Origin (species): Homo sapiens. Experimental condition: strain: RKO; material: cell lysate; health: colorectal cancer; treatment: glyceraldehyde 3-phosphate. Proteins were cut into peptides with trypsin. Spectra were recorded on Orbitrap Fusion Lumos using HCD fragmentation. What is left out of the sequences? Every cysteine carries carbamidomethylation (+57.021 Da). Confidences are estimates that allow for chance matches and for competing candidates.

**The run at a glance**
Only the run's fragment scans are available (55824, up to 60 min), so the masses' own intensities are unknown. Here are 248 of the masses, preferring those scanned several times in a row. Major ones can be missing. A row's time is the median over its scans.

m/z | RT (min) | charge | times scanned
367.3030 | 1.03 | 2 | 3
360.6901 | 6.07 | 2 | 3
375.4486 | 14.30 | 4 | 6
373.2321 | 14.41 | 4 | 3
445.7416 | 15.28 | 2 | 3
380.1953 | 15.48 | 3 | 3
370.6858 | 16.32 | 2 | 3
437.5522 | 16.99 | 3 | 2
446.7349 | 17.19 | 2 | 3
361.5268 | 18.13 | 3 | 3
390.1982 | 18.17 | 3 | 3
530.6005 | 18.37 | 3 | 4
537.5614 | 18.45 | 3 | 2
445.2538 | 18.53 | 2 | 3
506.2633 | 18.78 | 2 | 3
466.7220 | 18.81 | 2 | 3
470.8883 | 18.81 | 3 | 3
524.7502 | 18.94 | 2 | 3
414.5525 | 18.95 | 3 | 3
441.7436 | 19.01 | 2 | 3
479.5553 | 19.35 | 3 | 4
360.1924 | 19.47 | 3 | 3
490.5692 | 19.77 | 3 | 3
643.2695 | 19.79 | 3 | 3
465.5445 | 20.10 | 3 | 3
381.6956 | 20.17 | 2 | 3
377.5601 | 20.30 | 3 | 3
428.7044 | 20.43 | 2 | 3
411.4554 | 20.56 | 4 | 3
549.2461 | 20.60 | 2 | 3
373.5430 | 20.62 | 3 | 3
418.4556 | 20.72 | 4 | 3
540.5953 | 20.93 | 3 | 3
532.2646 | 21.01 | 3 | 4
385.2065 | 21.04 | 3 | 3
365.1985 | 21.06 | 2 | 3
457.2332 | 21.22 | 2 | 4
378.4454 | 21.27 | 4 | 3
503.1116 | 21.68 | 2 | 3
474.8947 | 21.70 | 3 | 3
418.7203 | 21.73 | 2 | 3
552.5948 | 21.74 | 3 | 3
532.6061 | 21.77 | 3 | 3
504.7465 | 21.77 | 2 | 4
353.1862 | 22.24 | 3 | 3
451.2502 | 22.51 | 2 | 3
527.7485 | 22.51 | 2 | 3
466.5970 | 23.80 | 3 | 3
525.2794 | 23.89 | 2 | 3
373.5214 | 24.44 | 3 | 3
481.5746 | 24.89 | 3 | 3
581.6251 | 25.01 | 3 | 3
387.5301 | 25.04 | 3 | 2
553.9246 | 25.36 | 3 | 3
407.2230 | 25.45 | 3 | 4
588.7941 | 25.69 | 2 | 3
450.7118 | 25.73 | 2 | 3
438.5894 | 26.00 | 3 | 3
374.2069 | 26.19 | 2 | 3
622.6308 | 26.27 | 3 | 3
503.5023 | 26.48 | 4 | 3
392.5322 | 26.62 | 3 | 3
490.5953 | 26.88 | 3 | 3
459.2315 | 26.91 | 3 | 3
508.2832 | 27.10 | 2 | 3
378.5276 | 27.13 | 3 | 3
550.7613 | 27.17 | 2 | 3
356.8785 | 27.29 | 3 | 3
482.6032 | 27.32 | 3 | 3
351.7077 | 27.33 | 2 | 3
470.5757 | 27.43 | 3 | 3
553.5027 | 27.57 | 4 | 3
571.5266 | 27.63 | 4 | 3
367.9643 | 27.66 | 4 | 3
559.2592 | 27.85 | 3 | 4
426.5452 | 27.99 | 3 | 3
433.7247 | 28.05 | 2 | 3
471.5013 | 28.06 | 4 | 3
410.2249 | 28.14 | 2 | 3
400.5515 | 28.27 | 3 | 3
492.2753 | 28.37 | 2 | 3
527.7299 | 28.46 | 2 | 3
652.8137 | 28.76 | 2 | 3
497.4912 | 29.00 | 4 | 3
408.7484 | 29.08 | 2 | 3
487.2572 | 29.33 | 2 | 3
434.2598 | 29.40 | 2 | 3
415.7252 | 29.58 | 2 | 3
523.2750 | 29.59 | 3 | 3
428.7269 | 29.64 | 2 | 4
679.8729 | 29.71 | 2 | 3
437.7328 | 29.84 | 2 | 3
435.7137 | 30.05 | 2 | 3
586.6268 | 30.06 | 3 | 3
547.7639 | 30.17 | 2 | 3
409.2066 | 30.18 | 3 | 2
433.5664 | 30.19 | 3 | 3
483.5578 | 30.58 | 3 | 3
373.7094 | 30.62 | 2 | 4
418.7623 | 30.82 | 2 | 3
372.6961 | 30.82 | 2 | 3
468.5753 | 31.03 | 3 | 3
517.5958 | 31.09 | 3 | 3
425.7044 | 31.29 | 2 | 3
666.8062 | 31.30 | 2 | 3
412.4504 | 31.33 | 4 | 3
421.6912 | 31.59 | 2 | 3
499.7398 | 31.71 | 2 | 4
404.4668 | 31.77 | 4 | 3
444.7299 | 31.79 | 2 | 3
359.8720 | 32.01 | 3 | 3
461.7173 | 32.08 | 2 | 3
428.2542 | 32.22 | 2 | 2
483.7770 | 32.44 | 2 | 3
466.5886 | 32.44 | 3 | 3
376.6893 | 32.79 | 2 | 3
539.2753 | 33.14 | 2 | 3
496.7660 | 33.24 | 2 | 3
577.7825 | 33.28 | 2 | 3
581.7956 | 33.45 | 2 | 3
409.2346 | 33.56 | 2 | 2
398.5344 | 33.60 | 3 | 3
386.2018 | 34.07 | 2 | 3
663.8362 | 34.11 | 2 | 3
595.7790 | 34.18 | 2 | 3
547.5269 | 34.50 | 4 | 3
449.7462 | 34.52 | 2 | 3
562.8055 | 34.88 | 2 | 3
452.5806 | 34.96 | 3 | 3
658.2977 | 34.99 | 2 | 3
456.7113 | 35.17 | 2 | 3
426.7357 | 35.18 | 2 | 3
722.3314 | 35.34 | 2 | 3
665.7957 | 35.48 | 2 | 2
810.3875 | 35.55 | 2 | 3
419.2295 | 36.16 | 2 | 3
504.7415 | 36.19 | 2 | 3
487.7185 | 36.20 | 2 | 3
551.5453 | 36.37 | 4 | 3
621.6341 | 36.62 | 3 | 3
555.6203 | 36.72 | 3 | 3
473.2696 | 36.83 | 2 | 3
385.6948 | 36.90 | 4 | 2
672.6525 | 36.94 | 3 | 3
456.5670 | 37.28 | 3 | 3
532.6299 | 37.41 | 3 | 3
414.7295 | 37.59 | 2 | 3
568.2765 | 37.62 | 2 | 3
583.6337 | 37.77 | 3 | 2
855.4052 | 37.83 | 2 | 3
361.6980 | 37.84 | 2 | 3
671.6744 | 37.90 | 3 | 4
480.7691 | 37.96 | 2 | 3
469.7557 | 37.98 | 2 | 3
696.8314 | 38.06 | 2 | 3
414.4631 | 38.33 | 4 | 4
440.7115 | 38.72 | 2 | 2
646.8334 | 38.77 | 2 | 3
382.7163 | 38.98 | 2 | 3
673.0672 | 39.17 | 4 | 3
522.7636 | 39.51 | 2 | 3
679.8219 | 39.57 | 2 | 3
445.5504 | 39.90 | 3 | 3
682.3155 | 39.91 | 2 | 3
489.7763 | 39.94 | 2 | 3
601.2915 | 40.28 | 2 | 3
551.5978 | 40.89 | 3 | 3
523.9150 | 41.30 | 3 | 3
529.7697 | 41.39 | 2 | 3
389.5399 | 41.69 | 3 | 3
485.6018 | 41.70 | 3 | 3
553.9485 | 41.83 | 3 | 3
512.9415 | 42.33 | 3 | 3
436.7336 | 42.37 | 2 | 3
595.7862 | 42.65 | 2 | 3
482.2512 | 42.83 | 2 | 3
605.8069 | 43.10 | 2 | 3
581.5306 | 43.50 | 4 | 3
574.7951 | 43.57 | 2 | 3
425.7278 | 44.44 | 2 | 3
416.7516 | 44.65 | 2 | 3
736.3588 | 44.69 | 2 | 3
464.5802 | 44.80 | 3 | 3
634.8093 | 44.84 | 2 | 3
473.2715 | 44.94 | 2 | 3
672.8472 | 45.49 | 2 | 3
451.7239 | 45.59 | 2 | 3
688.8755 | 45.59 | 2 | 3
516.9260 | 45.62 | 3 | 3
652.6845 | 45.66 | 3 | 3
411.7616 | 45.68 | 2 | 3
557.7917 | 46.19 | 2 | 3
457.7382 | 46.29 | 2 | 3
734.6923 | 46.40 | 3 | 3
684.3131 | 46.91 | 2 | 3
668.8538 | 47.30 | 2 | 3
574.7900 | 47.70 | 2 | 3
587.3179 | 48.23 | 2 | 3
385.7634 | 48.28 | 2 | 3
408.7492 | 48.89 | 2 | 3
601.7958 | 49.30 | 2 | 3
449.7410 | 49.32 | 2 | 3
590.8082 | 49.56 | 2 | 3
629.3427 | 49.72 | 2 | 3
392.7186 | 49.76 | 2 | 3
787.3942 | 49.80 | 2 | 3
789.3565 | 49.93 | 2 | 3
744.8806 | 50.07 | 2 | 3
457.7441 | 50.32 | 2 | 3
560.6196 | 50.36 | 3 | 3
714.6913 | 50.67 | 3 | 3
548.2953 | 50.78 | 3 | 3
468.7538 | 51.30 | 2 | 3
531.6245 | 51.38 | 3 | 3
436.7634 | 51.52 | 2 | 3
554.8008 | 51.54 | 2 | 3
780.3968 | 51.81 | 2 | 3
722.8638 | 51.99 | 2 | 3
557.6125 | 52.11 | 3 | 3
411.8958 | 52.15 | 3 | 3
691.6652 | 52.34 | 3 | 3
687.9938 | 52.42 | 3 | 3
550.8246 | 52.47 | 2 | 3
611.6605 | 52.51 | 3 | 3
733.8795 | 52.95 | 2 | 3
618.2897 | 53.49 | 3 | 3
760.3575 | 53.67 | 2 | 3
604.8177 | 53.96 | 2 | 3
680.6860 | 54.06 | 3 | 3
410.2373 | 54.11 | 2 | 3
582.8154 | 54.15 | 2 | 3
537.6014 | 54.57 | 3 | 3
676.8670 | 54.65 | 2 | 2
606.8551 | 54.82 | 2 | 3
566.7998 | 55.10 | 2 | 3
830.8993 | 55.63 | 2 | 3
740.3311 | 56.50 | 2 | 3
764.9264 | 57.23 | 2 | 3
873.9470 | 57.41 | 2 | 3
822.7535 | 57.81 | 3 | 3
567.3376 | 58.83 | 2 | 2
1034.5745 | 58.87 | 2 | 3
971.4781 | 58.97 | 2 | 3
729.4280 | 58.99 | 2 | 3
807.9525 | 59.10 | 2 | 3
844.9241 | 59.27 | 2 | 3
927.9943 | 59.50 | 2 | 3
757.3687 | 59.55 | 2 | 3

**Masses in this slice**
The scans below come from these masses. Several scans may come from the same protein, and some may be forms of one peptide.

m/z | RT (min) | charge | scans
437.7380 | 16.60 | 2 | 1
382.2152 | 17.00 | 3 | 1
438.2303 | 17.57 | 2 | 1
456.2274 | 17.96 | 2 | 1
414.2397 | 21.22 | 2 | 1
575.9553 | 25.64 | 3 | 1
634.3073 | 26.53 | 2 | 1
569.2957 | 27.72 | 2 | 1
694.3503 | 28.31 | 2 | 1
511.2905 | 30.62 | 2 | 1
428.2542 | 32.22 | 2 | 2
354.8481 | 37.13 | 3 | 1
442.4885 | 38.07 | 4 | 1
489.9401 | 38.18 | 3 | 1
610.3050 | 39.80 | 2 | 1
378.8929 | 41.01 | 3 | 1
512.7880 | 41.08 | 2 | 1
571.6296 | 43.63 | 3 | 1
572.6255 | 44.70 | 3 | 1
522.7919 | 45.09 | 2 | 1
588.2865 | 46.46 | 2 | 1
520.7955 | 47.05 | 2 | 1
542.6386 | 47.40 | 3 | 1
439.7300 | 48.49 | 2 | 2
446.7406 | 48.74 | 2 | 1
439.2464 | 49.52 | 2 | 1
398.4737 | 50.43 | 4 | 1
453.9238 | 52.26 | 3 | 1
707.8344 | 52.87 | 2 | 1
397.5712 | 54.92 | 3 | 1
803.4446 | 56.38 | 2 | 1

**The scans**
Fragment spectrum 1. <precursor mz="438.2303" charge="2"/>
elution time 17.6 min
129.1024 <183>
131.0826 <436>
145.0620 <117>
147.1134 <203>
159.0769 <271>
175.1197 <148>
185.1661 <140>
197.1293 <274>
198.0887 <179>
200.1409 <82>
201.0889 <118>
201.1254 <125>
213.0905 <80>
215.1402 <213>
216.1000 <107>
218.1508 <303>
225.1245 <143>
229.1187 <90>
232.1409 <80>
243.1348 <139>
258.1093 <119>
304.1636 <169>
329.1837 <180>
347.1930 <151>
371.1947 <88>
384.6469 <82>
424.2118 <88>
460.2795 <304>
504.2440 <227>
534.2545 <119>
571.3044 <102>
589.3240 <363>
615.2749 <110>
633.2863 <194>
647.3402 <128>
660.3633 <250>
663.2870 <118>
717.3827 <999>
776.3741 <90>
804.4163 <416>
Assignments:
147.1134 y1 +K
218.1508 y2 +A
347.1930 y3 +E
460.2795 y4 +L
589.3240 y5 +Q(deam)
660.3633 y6 +A
717.3827 y7 +G
804.4163 y8 +S
159.0769 b2 +AS
216.1000 b3 +G
129.1024 y1-H2O
200.1409 y2-H2O
201.1254 y2-NH3
329.1837 y3-H2O
571.3044 y5-H2O
198.0887 b3-H2O
131.0826 a2
145.0620 internal-SG
201.0889 internal-AQ(deam)
215.1402 internal-Q(deam)L-CO
243.1348 internal-Q(deam)L
258.1093 internal-GAQ(deam)
371.1947 internal-GAQ(deam)L
Proposed sequence: ASGAQ(deam)LEAK [0.99]
From: Voltage-gated monoatomic cation channel TMEM109 (TMEM109, Q9BVC6)

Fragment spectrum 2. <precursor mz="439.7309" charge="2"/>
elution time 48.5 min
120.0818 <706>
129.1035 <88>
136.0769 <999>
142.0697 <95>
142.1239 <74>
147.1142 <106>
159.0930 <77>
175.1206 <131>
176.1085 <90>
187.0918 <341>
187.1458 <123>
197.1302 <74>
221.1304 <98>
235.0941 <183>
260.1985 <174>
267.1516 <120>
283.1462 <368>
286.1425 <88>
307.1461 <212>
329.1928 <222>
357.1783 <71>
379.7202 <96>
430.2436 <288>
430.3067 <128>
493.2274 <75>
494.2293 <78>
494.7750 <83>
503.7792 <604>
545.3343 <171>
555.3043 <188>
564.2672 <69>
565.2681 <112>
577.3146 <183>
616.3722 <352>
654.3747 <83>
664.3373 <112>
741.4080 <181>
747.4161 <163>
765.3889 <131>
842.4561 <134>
Assignments:
147.1142 y1 +K
260.1985 y2 +L
430.3067 y4 +GI
545.3343 y5 +N(deam)
616.3722 y6 +A
747.4161 y7 +M
129.1035 y1-H2O
235.0941 a2
Proposed sequence: MMAN(deam)GILK [0.99]
From: Adenosylhomocysteinase (AHCY, P23526)

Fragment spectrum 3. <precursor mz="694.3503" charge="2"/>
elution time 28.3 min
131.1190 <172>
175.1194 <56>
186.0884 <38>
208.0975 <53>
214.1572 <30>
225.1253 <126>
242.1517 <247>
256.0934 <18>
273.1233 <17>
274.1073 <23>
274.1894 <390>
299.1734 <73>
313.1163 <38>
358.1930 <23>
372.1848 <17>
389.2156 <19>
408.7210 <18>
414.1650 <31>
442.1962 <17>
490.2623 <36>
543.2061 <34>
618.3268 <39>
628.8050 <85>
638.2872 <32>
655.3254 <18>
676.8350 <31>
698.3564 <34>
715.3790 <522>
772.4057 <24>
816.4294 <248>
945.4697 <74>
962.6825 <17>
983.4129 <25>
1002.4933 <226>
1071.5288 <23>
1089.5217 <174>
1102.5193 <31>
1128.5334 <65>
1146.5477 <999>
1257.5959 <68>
Assignments:
175.1194 y1 +R
274.1894 y2 +V
389.2156 y3 +D
490.2623 y4 +T
618.3268 y5 +Q
715.3790 y6 +P
358.1930 y6²⁺
816.4294 y7 +T
408.7210 y7²⁺
945.4697 y8 +E
1002.4933 y9 +G
1089.5217 y10 +S
1146.5477 y11 +G
242.1517 b2 +LQ
299.1734 b3 +G
698.3564 y6-NH3
1128.5334 y11-H2O
628.8050 y12-H2O²⁺
225.1253 b2-NH3
214.1572 a2
186.0884 internal-QG
256.0934 internal-SGE-H2O
273.1233 internal-QGS
274.1073 internal-SGE
442.1962 internal-PQTD
Proposed sequence: LQGSGETPQTDVR [0.99]
From: Neutral alpha-glucosidase AB (GANAB, Q14697)

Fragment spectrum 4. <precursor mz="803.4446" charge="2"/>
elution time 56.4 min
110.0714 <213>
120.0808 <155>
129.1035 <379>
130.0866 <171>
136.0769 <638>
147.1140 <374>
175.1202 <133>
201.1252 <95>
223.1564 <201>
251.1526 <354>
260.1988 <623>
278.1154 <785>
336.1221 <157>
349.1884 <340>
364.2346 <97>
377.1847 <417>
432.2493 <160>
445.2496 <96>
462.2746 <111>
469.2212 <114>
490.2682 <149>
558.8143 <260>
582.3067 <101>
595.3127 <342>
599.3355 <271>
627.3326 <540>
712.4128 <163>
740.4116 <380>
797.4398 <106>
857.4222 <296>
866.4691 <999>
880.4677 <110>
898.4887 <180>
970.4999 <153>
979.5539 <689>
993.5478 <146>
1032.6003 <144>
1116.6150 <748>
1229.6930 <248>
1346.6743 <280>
Assignments:
147.1140 y1 +K
260.1988 y2 +L
432.2493 y4 +GD
595.3127 y5 +Y
866.4691 y8 +GTI
979.5539 y9 +I
1116.6150 y10 +H
558.8143 y10²⁺
1229.6930 y11 +L
278.1154 b3 +GGY
377.1847 b4 +V
490.2682 b5 +L
627.3326 b6 +H
740.4116 b7 +I
797.4398 b8 +G
898.4887 b9 +T
1346.6743 b13
129.1035 y1-H2O
130.0866 y1-NH3
880.4677 b9-H2O
349.1884 a4
462.2746 a5
599.3355 a6
223.1564 internal-LH-CO
251.1526 internal-LH
336.1221 internal-YGD
364.2346 internal-LHI
110.0714 H immonium
136.0769 Y immonium
Proposed sequence: GGYVLHIGTIYGDLK [0.99]
From: Alanine--tRNA ligase, cytoplasmic (AARS1, P49588)

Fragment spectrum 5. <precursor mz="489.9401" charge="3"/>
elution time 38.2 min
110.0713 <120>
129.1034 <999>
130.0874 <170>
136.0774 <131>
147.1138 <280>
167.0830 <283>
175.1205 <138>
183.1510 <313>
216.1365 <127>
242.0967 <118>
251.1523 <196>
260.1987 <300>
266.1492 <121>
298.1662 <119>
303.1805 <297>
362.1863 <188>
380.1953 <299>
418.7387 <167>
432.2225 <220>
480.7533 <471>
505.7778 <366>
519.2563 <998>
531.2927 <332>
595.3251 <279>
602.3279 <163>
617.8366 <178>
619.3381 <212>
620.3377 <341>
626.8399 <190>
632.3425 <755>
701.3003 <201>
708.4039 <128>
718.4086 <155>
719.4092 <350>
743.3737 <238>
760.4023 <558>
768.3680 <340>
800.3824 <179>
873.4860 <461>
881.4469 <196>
Assignments:
175.1205 y1 +R
303.1805 y3 +AG
432.2225 y4 +E
519.2563 y5 +S
632.3425 y6 +I
760.4023 y7 +Q
873.4860 y8 +L
505.7778 y9²⁺ +H
626.8399 y11²⁺ +EL
216.1365 b2 +SK
595.3251 b5 +ELH
298.1662 b5²⁺
708.4039 b6 +L
418.7387 b7²⁺ +Q
743.3737 y7-NH3
617.8366 y11-H2O²⁺
251.1523 internal-LH
362.1863 internal-ELH-H2O
380.1953 internal-ELH
110.0713 H immonium
Proposed sequence: SKELHLQISEAGR [0.99]
From: C2 domain-containing protein 2 (C2CD2, Q9Y426)

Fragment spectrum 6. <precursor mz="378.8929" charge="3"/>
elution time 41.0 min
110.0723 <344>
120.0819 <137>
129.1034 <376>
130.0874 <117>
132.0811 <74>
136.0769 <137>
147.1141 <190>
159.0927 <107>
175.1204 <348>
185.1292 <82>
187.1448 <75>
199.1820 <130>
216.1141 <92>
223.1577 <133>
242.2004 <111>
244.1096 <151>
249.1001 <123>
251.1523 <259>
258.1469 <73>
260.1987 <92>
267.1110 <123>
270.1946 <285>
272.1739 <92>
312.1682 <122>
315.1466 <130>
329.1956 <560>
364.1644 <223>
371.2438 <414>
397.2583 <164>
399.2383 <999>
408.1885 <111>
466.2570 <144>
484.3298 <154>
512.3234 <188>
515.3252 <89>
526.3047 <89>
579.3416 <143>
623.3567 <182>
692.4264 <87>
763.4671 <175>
Assignments:
175.1204 y1 +R
329.1956 y3 +PG
466.2570 y4 +H
579.3416 y5 +L
692.4264 y6 +L
763.4671 y7 +A
312.1682 y3-NH3
315.1466 internal-GWA
110.0723 H immonium
159.0927 W immonium
Proposed sequence: KGWALLHPGR [0.99]
From: Multifunctional procollagen lysine hydroxylase and glycosyltransferase LH3 (PLOD3, O60568)

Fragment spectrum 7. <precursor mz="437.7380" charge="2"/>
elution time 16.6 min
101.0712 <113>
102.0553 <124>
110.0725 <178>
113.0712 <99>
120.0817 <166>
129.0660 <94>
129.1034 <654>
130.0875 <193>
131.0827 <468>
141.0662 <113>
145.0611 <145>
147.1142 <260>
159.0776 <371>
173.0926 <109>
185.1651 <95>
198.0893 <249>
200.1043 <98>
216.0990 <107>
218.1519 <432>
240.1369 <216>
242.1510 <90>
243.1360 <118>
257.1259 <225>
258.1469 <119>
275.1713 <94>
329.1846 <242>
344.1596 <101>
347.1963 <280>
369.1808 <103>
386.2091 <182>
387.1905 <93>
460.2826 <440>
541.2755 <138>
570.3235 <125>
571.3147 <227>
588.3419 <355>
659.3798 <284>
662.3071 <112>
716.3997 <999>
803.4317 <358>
Against scan 1, the neutral mass is about 0.98 Da lighter. The peaks in common include that scan's b2, b3, y1, y2, y3 and y4. Moved by the same mass: scan 1's y5 to 588.3419, y6 to 659.3798, y7 to 716.3997, y8 to 803.4317.
Assignments:
147.1142 y1 +K
218.1519 y2 +A
347.1963 y3 +E
460.2826 y4 +L
588.3419 y5 +Q
659.3798 y6 +A
716.3997 y7 +G
803.4317 y8 +S
159.0776 b2 +AS
216.0990 b3 +G
129.1034 y1-H2O
130.0875 y1-NH3
329.1846 y3-H2O
570.3235 y5-H2O
571.3147 y5-NH3
141.0662 b2-H2O
198.0893 b3-H2O
131.0827 a2
129.0660 internal-GA
145.0611 internal-SG
200.1043 internal-AQ
242.1510 internal-QL
243.1360 internal-LE
257.1259 internal-GAQ
344.1596 internal-SGAQ
101.0712 Q immonium
102.0553 E immonium
Proposed sequence: ASGAQLEAK [0.99]
From: Voltage-gated monoatomic cation channel TMEM109 (TMEM109, Q9BVC6)

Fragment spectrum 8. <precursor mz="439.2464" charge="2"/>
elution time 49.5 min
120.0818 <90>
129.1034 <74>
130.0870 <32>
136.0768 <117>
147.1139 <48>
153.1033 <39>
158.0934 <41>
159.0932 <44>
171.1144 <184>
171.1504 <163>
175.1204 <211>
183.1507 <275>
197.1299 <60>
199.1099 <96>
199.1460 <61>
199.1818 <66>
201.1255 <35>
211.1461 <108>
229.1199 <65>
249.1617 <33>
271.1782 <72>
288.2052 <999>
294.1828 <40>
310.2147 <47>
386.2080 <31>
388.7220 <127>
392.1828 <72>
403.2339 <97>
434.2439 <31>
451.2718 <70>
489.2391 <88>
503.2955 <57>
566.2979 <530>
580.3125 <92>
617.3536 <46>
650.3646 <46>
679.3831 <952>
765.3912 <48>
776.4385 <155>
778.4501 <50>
Assignments:
175.1204 y1 +R
288.2052 y2 +L
403.2339 y3 +D
566.2979 y4 +Y
679.3831 y5 +L
776.4385 y6 +P
388.7220 y6²⁺
199.1099 b2 +TP
158.0934 y1-NH3
271.1782 y2-NH3
386.2080 y3-NH3
294.1828 b3-H2O
171.1144 a2
183.1507 internal-PL-CO
201.1255 internal-DL-CO
211.1461 internal-PL
229.1199 internal-DL
392.1828 internal-LYD
489.2391 internal-PLYD
136.0768 Y immonium
Proposed sequence: TPLYDLR [0.99]
From: Protein MEMO1 (MEMO1, Q9Y316)

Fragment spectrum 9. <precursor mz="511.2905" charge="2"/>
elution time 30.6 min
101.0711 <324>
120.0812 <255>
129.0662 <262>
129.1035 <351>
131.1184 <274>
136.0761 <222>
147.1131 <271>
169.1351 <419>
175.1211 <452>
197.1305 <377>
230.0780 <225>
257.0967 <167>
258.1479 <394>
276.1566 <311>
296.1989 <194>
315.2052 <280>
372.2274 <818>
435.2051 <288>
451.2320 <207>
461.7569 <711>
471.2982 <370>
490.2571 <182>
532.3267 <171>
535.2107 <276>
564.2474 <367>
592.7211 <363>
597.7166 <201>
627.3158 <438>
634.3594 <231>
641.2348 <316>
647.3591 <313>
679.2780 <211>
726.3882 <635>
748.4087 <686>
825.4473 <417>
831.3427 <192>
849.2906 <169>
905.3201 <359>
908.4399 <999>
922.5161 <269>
Assignments:
147.1131 y1 +K
276.1566 y2 +E
490.2571 y4 +VD
627.3158 y5 +H
726.3882 y6 +V
825.4473 y7 +V
922.5161 y8 +P
461.7569 y8²⁺
197.1305 b2 +VP
296.1989 b3 +V
532.3267 b5 +VH
129.1035 y1-H2O
258.1479 y2-H2O
169.1351 a2
451.2320 internal-VHVD
647.3591 internal-PVVHVD
Proposed sequence: VPVVHVDEK [0.99]
From: Nuclear pore membrane glycoprotein 210 (NUP210, Q8TEM1)
Further peaks fit a co-eluting peptide: ICNYVGPAK, 2+, precursor 511.26. Ions: y3 315.2052, y4 372.2274, y5 471.2982, y6 634.3594, y7 748.4087, y8 908.4399

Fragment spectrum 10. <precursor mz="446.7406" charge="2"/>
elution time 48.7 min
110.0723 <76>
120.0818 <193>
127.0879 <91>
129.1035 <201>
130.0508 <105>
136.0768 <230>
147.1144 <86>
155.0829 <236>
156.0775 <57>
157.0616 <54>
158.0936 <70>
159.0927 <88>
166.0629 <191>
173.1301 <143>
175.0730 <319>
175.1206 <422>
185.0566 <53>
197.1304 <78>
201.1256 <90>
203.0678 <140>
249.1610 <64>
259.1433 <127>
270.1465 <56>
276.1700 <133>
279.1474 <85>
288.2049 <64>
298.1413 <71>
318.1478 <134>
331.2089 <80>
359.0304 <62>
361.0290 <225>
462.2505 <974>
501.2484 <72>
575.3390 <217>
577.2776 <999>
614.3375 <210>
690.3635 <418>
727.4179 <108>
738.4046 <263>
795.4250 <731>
Assignments:
175.1206 y1 +R
331.2089 y3 +GV
462.2505 y4 +M
575.3390 y5 +L
738.4046 y6 +Y
795.4250 y7 +G
155.0829 b2 +PG
318.1478 b3 +Y
158.0936 y1-NH3
127.0879 a2
136.0768 Y immonium
Proposed sequence: PGYLMGVR [0.99]
From: Ornithine aminotransferase, mitochondrial (OAT, P04181)

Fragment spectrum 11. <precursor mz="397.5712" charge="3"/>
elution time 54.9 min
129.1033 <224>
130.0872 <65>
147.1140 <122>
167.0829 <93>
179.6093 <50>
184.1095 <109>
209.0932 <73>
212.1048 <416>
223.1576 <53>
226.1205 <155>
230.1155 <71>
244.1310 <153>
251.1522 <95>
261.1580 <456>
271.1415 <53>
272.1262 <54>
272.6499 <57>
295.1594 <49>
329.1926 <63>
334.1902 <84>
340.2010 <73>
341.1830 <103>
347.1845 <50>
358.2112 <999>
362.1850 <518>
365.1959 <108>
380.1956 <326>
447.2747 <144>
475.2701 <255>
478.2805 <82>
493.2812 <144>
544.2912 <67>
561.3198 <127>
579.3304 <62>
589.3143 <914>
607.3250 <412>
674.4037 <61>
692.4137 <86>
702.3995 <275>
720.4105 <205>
Assignments:
147.1140 y1 +K
261.1580 y2 +N
358.2112 y3 +P
179.6093 y3²⁺
380.1956 b3 +ELH
493.2812 b4 +I
607.3250 b5 +N
720.4105 b6 +L
129.1033 y1-H2O
130.0872 y1-NH3
244.1310 y2-NH3
340.2010 y3-H2O
341.1830 y3-NH3
362.1850 b3-H2O
475.2701 b4-H2O
589.3143 b5-H2O
295.1594 b5-H2O²⁺
702.3995 b6-H2O
579.3304 a5
692.4137 a6
184.1095 internal-PN-CO
212.1048 internal-PN
223.1576 internal-LH-CO
251.1522 internal-LH
365.1959 internal-HIN
478.2805 internal-LHIN
Proposed sequence: ELHINLIPNK [0.99]
From: Heat shock protein HSP 90-alpha (HSP90AA1, P07900) (or a close relative)

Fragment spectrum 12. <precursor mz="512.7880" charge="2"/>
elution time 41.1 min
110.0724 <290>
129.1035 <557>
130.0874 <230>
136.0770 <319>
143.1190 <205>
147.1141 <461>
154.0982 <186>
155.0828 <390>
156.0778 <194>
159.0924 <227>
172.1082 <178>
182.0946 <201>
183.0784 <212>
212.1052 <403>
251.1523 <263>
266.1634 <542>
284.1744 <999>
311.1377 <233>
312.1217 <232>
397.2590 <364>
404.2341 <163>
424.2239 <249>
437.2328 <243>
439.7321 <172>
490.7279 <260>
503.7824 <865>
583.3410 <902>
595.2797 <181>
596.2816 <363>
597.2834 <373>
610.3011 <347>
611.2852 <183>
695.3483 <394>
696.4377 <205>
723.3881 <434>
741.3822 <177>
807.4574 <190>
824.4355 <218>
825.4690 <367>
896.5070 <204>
Assignments:
147.1141 y1 +K
284.1744 y2 +H
397.2590 y3 +L
583.3410 y4 +W
825.4690 y6 +EI
896.5070 y7 +A
439.7321 b7²⁺
129.1035 y1-H2O
130.0874 y1-NH3
266.1634 y2-H2O
807.4574 y6-H2O
404.2341 y6-H2O²⁺
182.0946 b2-H2O
183.0784 b2-NH3
311.1377 b3-H2O
312.1217 b3-NH3
424.2239 b4-H2O
610.3011 b5-H2O
611.2852 b5-NH3
723.3881 b6-H2O
172.1082 a2
503.7824 p-H2O²⁺
251.1523 internal-LH
437.2328 internal-WLH
110.0724 H immonium
159.0924 W immonium
Proposed sequence: QAEIWLHK [0.99]
From: Elongation factor Ts, mitochondrial (TSFM, P43897)

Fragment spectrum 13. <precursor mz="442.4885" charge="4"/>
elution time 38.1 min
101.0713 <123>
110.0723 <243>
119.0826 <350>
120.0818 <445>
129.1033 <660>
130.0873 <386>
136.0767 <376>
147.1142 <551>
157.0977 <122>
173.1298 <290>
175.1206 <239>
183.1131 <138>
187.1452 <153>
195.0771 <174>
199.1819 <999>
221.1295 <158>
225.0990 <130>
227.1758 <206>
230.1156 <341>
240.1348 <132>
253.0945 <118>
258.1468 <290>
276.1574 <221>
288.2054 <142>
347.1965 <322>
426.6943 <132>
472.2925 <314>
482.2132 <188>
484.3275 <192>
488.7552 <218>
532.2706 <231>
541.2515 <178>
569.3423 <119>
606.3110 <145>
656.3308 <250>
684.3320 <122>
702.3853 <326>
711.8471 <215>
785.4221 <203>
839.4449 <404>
Assignments:
147.1142 y1 +K
276.1574 y2 +Q(deam)
347.1965 y3 +A
702.3853 y6 +NQL
839.4449 y7 +H
488.7552 y8²⁺ +H
532.2706 y9²⁺ +S
656.3308 y11²⁺ +TF
227.1758 b2 +LI
129.1033 y1-H2O
130.0873 y1-NH3
258.1468 y2-H2O
711.8471 y12-NH3²⁺
199.1819 a2
225.0990 internal-SH
230.1156 internal-TQ
101.0713 Q immonium
110.0723 H immonium
120.0818 F immonium
Proposed sequence: LITQTFSHHNQLAQ(deam)K [0.95]
From: Nuclear migration protein nudC (NUDC, Q9Y266)

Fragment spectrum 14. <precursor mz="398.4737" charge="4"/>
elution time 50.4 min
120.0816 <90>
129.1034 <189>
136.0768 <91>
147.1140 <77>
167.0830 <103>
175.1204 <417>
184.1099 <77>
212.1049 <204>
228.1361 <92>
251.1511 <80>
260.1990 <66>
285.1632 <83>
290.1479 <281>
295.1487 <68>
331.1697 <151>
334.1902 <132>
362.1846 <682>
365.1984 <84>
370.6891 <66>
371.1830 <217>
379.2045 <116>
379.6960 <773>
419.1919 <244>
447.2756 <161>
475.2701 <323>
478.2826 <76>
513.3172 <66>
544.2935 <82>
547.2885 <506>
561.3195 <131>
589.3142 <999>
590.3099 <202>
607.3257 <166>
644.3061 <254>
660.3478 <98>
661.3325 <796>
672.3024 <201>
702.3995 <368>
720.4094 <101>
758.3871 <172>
Against scan 11, this peptide measures about 400.17 Da heavier. Recurring here: that scan's b5 and b6. Shifted by that mass, divided by the ion's charge: that scan's y1 to 547.2885 (y4 here), y2 to 661.3325 (y5 here), y3 to 758.3871 (y6 here), y3²⁺ to 379.6960 (y6²⁺ here).
Assignments:
175.1204 y1 +R
290.1479 y2 +D
419.1919 y3 +Q(deam)
547.2885 y4 +K
661.3325 y5 +N
331.1697 y5²⁺
758.3871 y6 +P
379.6960 y6²⁺
607.3257 b5
720.4094 b6 +L
644.3061 y5-NH3
370.6891 y6-H2O²⁺
371.1830 y6-NH3²⁺
362.1846 b3-H2O
475.2701 b4-H2O
589.3142 b5-H2O
702.3995 b6-H2O
184.1099 internal-PN-CO
212.1049 internal-PN
228.1361 internal-IN
251.1511 internal-LH
365.1984 internal-HIN
478.2826 internal-LHIN
Proposed sequence: ELHINLIPNKQ(deam)DR [0.99]
From: Heat shock protein HSP 90-alpha (HSP90AA1, P07900)

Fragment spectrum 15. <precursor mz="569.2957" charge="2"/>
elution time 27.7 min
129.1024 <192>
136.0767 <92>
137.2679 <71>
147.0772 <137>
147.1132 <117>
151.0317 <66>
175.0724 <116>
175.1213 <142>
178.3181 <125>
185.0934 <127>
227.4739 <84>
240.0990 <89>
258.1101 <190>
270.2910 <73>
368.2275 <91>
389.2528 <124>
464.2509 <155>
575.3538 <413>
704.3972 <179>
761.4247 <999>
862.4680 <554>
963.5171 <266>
Assignments:
175.1213 y1 +R
389.2528 y3 +IT
575.3538 y5 +SV
704.3972 y6 +E
761.4247 y7 +G
862.4680 y8 +T
963.5171 y9 +T
175.0724 b2 +SS
258.1101 b3-H2O
147.0772 a2
Proposed sequence: SSTTGESVITR [0.99]
From: Importin subunit alpha-7 (KPNA6, O60684)

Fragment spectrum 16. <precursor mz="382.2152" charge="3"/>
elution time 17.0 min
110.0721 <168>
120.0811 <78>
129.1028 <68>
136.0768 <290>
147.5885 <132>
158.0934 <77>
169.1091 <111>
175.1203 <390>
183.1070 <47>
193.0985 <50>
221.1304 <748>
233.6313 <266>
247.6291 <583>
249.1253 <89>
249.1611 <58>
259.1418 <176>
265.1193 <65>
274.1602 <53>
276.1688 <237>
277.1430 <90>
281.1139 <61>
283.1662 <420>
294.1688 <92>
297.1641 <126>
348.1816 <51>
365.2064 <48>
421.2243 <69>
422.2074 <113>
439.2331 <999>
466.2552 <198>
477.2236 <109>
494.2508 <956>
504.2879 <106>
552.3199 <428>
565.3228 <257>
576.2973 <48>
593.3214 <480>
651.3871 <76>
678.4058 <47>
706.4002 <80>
Assignments:
175.1203 y1 +R
276.1688 y2 +T
439.2331 y3 +Y
552.3199 y4 +I
651.3871 y5 +V
504.2879 y8²⁺ +RAQ(deam)
294.1688 b2 +HR
147.5885 b2²⁺
365.2064 b3 +A
183.1070 b3²⁺
494.2508 b4 +Q(deam)
247.6291 b4²⁺
593.3214 b5 +V
297.1641 b5²⁺
706.4002 b6 +I
158.0934 y1-NH3
259.1418 y2-NH3
421.2243 y3-H2O
422.2074 y3-NH3
277.1430 b2-NH3
348.1816 b3-NH3
477.2236 b4-NH3
576.2973 b5-NH3
466.2552 a4
565.3228 a5
678.4058 a6
265.1193 internal-YT
110.0721 H immonium
136.0768 Y immonium
Proposed sequence: HRAQ(deam)VIYTR [0.99]
From: Small ribosomal subunit protein eS25 (RPS25, P62851)

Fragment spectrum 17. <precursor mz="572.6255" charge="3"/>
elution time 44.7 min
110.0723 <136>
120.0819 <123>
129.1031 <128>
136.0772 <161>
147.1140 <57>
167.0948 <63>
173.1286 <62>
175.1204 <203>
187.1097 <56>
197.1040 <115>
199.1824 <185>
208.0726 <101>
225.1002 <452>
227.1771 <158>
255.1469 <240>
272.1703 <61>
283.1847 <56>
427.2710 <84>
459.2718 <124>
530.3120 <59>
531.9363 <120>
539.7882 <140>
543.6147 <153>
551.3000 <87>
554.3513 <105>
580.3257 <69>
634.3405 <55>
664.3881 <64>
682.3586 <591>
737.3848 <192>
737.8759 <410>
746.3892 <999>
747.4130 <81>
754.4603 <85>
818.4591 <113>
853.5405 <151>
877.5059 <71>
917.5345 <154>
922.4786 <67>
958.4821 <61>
Assignments:
175.1204 y1 +R
551.3000 y5
664.3881 y6 +L
922.4786 y8 +Q(deam)E
539.7882 y9²⁺ +R
682.3586 y12²⁺ +GLD
746.3892 y13²⁺ +Q
543.6147 y14³⁺ +H
225.1002 b2 +SH
737.3848 y13-H2O²⁺
737.8759 y13-NH3²⁺
197.1040 a2
110.0723 H immonium
120.0819 F immonium
Proposed sequence: SHQGLDRQ(deam)ELSFAAR [0.98]
From: Fatty acid synthase (FASN, P49327)

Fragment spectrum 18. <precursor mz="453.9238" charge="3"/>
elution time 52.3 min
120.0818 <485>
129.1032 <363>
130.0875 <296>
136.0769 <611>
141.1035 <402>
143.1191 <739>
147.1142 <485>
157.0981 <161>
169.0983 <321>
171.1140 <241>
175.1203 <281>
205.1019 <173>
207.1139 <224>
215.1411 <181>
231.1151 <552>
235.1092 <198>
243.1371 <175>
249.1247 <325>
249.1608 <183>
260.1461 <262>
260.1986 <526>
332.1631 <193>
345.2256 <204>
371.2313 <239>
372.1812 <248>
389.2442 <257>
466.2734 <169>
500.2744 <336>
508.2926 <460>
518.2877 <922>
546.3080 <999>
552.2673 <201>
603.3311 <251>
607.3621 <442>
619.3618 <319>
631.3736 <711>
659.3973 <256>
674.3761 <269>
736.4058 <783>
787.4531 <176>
Assignments:
147.1142 y1 +K
466.2734 y4 +GYV
603.3311 y5 +H
787.4531 y7 +LA
169.0983 b2 +PA
332.1631 b3 +Y
129.1032 y1-H2O
130.0875 y1-NH3
141.1035 a2
136.0769 Y immonium
Proposed sequence: PAYLQLAHGYVK [0.99]
From: Glutathione S-transferase LANCL1 (LANCL1, O43813)

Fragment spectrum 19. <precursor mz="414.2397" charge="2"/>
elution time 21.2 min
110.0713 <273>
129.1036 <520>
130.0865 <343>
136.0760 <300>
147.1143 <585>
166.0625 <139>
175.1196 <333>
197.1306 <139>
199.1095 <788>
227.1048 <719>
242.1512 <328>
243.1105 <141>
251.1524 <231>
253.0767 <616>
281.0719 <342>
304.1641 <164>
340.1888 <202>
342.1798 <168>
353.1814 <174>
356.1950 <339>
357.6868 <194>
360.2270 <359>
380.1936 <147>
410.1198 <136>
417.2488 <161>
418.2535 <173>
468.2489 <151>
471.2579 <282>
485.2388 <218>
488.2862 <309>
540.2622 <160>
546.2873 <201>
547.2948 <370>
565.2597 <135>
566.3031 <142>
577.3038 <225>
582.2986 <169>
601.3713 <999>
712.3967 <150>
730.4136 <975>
Assignments:
175.1196 y1 +R
417.2488 y3 +EI
488.2862 y4 +A
601.3713 y5 +L
730.4136 y6 +E
227.1048 b2 +PE
340.1888 b3 +L
471.2579 y4-NH3
712.3967 y6-H2O
199.1095 a2
Proposed sequence: PELAEIR [0.60] / PALEELR [0.10] / EPLAEIR [0.05] / something else [0.25]

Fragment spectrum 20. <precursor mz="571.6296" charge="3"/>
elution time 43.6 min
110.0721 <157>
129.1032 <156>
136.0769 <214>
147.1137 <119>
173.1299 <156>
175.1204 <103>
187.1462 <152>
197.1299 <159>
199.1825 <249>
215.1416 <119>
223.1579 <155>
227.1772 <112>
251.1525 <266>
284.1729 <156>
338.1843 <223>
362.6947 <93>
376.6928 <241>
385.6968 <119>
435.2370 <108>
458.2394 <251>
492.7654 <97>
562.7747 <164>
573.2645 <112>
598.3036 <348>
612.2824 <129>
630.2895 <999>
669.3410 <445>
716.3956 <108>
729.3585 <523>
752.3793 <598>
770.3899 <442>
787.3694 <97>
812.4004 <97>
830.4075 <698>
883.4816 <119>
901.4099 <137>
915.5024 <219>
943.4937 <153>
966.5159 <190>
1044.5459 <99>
Assignments:
147.1137 y1 +K
284.1729 y2 +H
458.2394 y4 +SS
573.2645 y5 +D
630.2895 y6 +G
729.3585 y7 +V
830.4075 y8 +T
943.4937 y9 +L
1044.5459 y10 +T
251.1525 b2 +HL
338.1843 b3 +S
435.2370 b4 +P
598.3036 b5 +Y
669.3410 b6 +A
770.3899 b7 +T
385.6968 b7²⁺
883.4816 b8 +L
492.7654 b9²⁺ +T
129.1032 y1-H2O
612.2824 y6-H2O
812.4004 y8-H2O
752.3793 b7-H2O
376.6928 b7-H2O²⁺
966.5159 b9-H2O
223.1579 a2
187.1462 internal-TL-CO
197.1299 internal-TL-H2O
215.1416 internal-TL
110.0721 H immonium
136.0769 Y immonium
Proposed sequence: HLSPYATLTVGDSSHK [0.99]
From: Extended synaptotagmin-1 (ESYT1, Q9BSJ8)

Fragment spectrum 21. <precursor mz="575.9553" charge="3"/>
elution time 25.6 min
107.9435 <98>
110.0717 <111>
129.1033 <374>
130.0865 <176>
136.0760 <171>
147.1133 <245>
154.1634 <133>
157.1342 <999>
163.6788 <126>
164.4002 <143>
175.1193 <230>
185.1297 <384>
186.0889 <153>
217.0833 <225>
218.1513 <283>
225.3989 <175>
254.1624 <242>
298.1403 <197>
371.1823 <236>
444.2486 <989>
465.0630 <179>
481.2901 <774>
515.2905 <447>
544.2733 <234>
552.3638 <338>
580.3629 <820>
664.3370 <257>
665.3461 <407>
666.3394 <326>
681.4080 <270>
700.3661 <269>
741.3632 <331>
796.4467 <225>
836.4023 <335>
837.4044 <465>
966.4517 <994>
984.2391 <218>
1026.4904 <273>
Assignments:
147.1133 y1 +K
218.1513 y2 +A
444.2486 y4 +PE
515.2905 y5 +A
700.3661 y7 +GQ
254.1624 b2 +RP
481.2901 b4 +QV
580.3629 b5 +V
681.4080 b6 +T
1026.4904 b9 +DDD
129.1033 y1-H2O
130.0865 y1-NH3
552.3638 a5
298.1403 internal-APE
Proposed sequence: RPQVVTDDDGQAPEAK [0.99]
From: Adipocyte plasma membrane-associated protein (APMAP, Q9HDC9)

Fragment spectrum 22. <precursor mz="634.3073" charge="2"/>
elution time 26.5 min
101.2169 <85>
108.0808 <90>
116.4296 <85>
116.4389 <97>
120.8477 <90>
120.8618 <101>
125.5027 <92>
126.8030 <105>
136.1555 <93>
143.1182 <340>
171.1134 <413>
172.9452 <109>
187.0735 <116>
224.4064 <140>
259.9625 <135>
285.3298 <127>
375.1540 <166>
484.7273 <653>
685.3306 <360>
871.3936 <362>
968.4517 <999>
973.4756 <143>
Assignments:
375.1540 y4
685.3306 y7 +GPR
871.3936 y9 +GE
968.4517 y10 +P
484.7273 y10²⁺
171.1134 b2 +AV
973.4756 b10-NH3
143.1182 a2
187.0735 internal-GE
Proposed sequence: AVEPGEGPRPGSD [0.90]
From: C2 domain-containing protein 2 (C2CD2, Q9Y426)

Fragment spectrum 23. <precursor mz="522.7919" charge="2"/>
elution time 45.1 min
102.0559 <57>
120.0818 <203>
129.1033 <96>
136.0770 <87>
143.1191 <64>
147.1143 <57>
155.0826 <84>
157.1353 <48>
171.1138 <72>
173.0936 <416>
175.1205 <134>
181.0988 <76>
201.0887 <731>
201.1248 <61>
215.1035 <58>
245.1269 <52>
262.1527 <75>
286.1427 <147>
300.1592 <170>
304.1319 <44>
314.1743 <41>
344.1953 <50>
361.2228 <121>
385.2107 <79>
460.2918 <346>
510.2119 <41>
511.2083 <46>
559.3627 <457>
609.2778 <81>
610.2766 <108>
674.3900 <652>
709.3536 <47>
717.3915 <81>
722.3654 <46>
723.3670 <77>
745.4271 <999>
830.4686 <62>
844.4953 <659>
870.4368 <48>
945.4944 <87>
Assignments:
175.1205 y1 +R
262.1527 y2 +S
361.2228 y3 +V
460.2918 y4 +V
559.3627 y5 +V
674.3900 y6 +D
745.4271 y7 +A
844.4953 y8 +V
201.0887 b2 +AQ(deam)
300.1592 b3 +V
245.1269 y2-NH3
344.1953 y3-NH3
173.0936 a2
143.1191 internal-VA-CO
171.1138 internal-VA
215.1035 internal-DV
286.1427 internal-VAD
314.1743 internal-DVV
385.2107 internal-VADV
Proposed sequence: AQ(deam)VADVVVSR [0.98]
From: Fatty acid synthase (FASN, P49327)

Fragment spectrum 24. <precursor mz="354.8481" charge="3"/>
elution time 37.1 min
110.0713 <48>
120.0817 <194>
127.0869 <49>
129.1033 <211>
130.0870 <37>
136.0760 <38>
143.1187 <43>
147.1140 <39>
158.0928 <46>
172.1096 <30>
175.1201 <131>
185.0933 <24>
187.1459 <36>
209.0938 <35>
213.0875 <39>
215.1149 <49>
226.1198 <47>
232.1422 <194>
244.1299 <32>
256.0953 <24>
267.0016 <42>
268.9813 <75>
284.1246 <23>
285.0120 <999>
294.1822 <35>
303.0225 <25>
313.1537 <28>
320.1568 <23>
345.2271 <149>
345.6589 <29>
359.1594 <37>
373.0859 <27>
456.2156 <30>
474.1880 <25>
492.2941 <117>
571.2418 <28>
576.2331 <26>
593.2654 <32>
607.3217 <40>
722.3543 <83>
Assignments:
175.1201 y1 +R
232.1422 y2 +G
345.2271 y3 +L
492.2941 y4 +F
607.3217 y5 +D
722.3543 y6 +D
213.0875 b2 +PD
456.2156 b4 +KD
571.2418 b5 +D
158.0928 y1-NH3
215.1149 y2-NH3
185.0933 a2
359.1594 internal-DKD
474.1880 internal-DKDD
120.0817 F immonium
Proposed sequence: PDKDDFLGR [0.99]
From: Extended synaptotagmin-1 (ESYT1, Q9BSJ8)

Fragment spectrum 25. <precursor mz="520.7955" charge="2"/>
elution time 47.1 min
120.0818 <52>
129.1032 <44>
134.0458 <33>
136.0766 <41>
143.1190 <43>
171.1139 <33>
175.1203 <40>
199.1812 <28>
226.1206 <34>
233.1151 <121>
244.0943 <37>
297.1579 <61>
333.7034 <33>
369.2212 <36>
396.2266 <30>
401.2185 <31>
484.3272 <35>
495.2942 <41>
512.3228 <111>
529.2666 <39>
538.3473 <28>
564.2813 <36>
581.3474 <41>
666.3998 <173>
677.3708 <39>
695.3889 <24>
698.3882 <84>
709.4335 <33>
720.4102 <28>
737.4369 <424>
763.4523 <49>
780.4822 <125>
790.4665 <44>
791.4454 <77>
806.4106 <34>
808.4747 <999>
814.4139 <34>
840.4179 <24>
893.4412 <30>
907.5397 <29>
Assignments:
134.0458 y1 +D
233.1151 y2 +V
529.2666 y6
512.3228 b5
666.3998 b7 +PG
333.7034 b7²⁺
737.4369 b8 +A
369.2212 b8²⁺
808.4747 b9 +A
907.5397 b10 +V
495.2942 b5-NH3
720.4102 b8-NH3
790.4665 b9-H2O
791.4454 b9-NH3
396.2266 b9-NH3²⁺
484.3272 a5
780.4822 a9
143.1190 internal-AV-CO
171.1139 internal-AV
226.1206 internal-PGA
297.1579 internal-PGAA
Proposed sequence: KGVNLPGAAVD [0.99]
From: Pyruvate kinase PKM (PKM, P14618)

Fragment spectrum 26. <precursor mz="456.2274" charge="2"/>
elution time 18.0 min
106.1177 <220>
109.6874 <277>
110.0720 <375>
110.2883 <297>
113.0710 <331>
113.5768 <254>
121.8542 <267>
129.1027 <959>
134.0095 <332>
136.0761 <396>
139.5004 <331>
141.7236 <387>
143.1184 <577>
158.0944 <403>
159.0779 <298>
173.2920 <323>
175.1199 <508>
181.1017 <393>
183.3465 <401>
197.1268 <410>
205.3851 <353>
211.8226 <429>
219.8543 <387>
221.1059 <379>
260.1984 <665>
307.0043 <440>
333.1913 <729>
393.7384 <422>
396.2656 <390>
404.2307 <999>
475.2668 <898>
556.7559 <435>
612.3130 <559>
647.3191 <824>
Assignments: -
Proposed sequence: no confident match

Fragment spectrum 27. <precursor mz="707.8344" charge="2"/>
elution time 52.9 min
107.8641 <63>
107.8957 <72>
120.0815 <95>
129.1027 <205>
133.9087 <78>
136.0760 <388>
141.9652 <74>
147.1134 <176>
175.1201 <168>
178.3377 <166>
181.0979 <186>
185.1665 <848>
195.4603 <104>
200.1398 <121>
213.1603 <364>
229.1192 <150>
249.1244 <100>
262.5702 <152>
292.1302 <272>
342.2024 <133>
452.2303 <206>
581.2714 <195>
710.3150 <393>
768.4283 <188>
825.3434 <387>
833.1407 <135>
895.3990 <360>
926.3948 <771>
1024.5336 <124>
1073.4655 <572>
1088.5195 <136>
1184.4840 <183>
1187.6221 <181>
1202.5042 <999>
Assignments:
175.1201 y1 +R
452.2303 y4 +GYG
581.2714 y5 +E
710.3150 y6 +E
825.3434 y7 +D
926.3948 y8 +T
1073.4655 y9 +F
1202.5042 y10 +E
213.1603 b2 +LV
342.2024 b3 +E
1184.4840 y10-H2O
185.1665 a2
229.1192 internal-VE
249.1244 internal-FT
120.0815 F immonium
136.0760 Y immonium
Proposed sequence: LVEFTDEEGYGR [0.99]
From: Splicing factor 3A subunit 3 (SF3A3, Q12874)

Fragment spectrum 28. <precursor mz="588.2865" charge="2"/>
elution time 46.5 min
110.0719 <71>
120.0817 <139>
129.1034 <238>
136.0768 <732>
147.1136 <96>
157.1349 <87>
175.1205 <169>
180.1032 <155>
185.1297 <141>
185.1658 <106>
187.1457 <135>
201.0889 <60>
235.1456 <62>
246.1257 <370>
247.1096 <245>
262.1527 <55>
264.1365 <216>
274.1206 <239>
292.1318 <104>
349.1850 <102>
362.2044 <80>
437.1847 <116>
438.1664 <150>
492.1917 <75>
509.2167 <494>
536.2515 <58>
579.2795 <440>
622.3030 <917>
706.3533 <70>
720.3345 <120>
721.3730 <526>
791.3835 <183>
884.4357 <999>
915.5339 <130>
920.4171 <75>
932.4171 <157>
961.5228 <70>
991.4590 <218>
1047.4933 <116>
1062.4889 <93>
Assignments:
175.1205 y1 +R
262.1527 y2 +S
349.1850 y3 +S
509.2167 y4 +C
622.3030 y5 +L
721.3730 y6 +V
884.4357 y7 +Y
1047.4933 y8 +Y
292.1318 b2 +QY
492.1917 y4-NH3
274.1206 b2-H2O
437.1847 b3-H2O
438.1664 b3-NH3
536.2515 b4-H2O
264.1365 a2
579.2795 p-H2O²⁺
136.0768 Y immonium
Proposed sequence: QYYVLCSSR [0.99]
From: ATP-dependent RNA helicase DDX19A (DDX19A, Q9NUU7) (or a close relative)

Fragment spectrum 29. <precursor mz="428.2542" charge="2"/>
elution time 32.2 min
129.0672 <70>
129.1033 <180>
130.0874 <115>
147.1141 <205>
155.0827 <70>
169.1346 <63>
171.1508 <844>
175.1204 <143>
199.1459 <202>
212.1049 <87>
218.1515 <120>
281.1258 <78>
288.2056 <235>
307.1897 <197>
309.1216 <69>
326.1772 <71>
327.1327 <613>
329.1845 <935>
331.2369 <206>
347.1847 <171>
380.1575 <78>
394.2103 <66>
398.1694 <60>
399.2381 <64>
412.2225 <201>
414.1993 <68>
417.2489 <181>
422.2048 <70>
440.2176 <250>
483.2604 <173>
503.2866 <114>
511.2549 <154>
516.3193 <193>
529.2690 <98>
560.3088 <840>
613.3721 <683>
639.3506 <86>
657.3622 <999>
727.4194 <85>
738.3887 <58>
Assignments:
147.1141 y1 +K
218.1515 y2 +A
331.2369 y3 +L
503.2866 y5 +GD
560.3088 y6 +G
657.3622 y7 +P
329.1845 y7²⁺
199.1459 b2 +VV
129.1033 y1-H2O
130.0874 y1-NH3
639.3506 y7-H2O
171.1508 a2
155.0827 internal-PG
212.1049 internal-PGG
327.1327 internal-PGGD
440.2176 internal-PGGDL
511.2549 internal-PGGDLA
Proposed sequence: VVPGGDLAK [0.99]
From: Tubulin alpha-1A chain (TUBA1A, Q71U36) (or a close relative)

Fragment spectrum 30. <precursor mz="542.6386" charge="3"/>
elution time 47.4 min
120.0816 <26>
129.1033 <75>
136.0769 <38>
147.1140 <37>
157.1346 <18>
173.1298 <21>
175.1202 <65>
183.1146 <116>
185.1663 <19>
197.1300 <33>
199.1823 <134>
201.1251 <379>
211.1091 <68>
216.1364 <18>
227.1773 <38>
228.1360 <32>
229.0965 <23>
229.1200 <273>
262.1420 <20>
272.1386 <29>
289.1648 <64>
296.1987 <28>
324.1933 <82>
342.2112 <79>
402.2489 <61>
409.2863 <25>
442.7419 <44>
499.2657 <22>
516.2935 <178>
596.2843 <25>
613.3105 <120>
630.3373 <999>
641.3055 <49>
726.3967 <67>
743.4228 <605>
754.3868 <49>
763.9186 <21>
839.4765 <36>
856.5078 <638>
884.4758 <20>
Assignments:
262.1420 y2 +KD
763.9186 y14²⁺
726.3967 y13-H2O²⁺
129.1033 a2
Proposed sequence: VGQEIEVRPGIVSKD [0.40] / something else [0.60]
From: Eukaryotic translation initiation factor 2 subunit 3 (EIF2S3, P41091), if the peptide is right

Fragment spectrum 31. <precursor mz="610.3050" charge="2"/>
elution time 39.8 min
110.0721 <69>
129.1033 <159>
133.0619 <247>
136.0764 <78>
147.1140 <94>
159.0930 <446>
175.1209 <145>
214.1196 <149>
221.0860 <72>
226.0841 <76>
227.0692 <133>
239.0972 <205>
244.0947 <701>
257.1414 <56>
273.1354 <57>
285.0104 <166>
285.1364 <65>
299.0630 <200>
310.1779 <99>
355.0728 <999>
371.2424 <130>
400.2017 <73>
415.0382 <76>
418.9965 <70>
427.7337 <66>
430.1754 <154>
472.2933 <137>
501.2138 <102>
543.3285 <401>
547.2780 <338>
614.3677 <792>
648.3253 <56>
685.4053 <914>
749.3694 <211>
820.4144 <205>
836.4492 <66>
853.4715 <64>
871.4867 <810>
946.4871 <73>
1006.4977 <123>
Assignments:
147.1140 y1 +K
547.2780 y5
648.3253 y6 +T
749.3694 y7 +T
820.4144 y8 +A
1006.4977 y9 +W
214.1196 b2 +VN
400.2017 b3 +W
129.1033 y1-H2O
159.0930 W immonium
Proposed sequence: VNWATTPSSQ(deam)K [0.95]
From: Nucleolysin TIAR (TIAL1, Q01085) (or a close relative)

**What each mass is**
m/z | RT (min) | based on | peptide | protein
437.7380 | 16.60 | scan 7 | ASGAQLEAK | TMEM109
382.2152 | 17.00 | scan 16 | HRAQ(deam)VIYTR | RPS25
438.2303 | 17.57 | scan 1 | ASGAQ(deam)LEAK | TMEM109
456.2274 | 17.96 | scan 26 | unknown | -
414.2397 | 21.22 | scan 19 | PELAEIR (uncertain) | -
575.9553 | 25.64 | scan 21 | RPQVVTDDDGQAPEAK | APMAP
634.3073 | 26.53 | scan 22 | AVEPGEGPRPGSD | C2CD2
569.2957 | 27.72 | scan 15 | SSTTGESVITR | KPNA6
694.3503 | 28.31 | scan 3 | LQGSGETPQTDVR | GANAB
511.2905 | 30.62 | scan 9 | VPVVHVDEK | NUP210
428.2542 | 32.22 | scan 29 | VVPGGDLAK | TUBA1A (or a close relative)
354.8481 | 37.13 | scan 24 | PDKDDFLGR | ESYT1
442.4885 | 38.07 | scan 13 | LITQTFSHHNQLAQ(deam)K | NUDC
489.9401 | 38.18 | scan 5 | SKELHLQISEAGR | C2CD2
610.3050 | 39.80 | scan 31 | VNWATTPSSQ(deam)K | TIAL1 (or a close relative)
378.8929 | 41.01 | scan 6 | KGWALLHPGR | PLOD3
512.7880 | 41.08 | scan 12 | QAEIWLHK | TSFM
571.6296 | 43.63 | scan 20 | HLSPYATLTVGDSSHK | ESYT1
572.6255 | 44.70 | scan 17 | SHQGLDRQ(deam)ELSFAAR | FASN
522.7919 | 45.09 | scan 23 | AQ(deam)VADVVVSR | FASN
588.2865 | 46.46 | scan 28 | QYYVLCSSR | DDX19A (or a close relative)
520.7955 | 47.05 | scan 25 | KGVNLPGAAVD | PKM
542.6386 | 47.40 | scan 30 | VGQEIEVRPGIVSKD (only a guess) | EIF2S3, if the peptide is right
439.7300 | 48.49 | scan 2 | MMAN(deam)GILK | AHCY
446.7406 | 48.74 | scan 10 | PGYLMGVR | OAT
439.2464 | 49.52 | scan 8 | TPLYDLR | MEMO1
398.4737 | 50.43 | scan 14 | ELHINLIPNKQ(deam)DR | HSP90AA1
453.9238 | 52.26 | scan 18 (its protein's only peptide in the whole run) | PAYLQLAHGYVK | LANCL1 (rests on one peptide)
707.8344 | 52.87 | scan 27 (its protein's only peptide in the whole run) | LVEFTDEEGYGR | SF3A3 (rests on one peptide)
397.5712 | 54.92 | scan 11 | ELHINLIPNK | HSP90AA1 (or a close relative)
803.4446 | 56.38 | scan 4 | GGYVLHIGTIYGDLK | AARS1

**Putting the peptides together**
- Scans 5 and 22: 2 peptides of C2 domain-containing protein 2 (C2CD2, Q9Y426). These scans cover residues 49-61 and 324-336 of its 696 residues.
- Scans 11 and 14: 2 peptides of Heat shock protein HSP 90-alpha (HSP90AA1, P07900). These scans cover residues 75-87 of its 732 residues. 1 of the peptides could also come from a close relative.
- Scans 17 and 23: 2 peptides of Fatty acid synthase (FASN, P49327). These scans cover residues 1073-1082 and 2407-2421 of its 2511 residues.
- Scans 20 and 24: 2 peptides of Extended synaptotagmin-1 (ESYT1, Q9BSJ8). These scans cover residues 407-415 and 818-833 of its 1104 residues.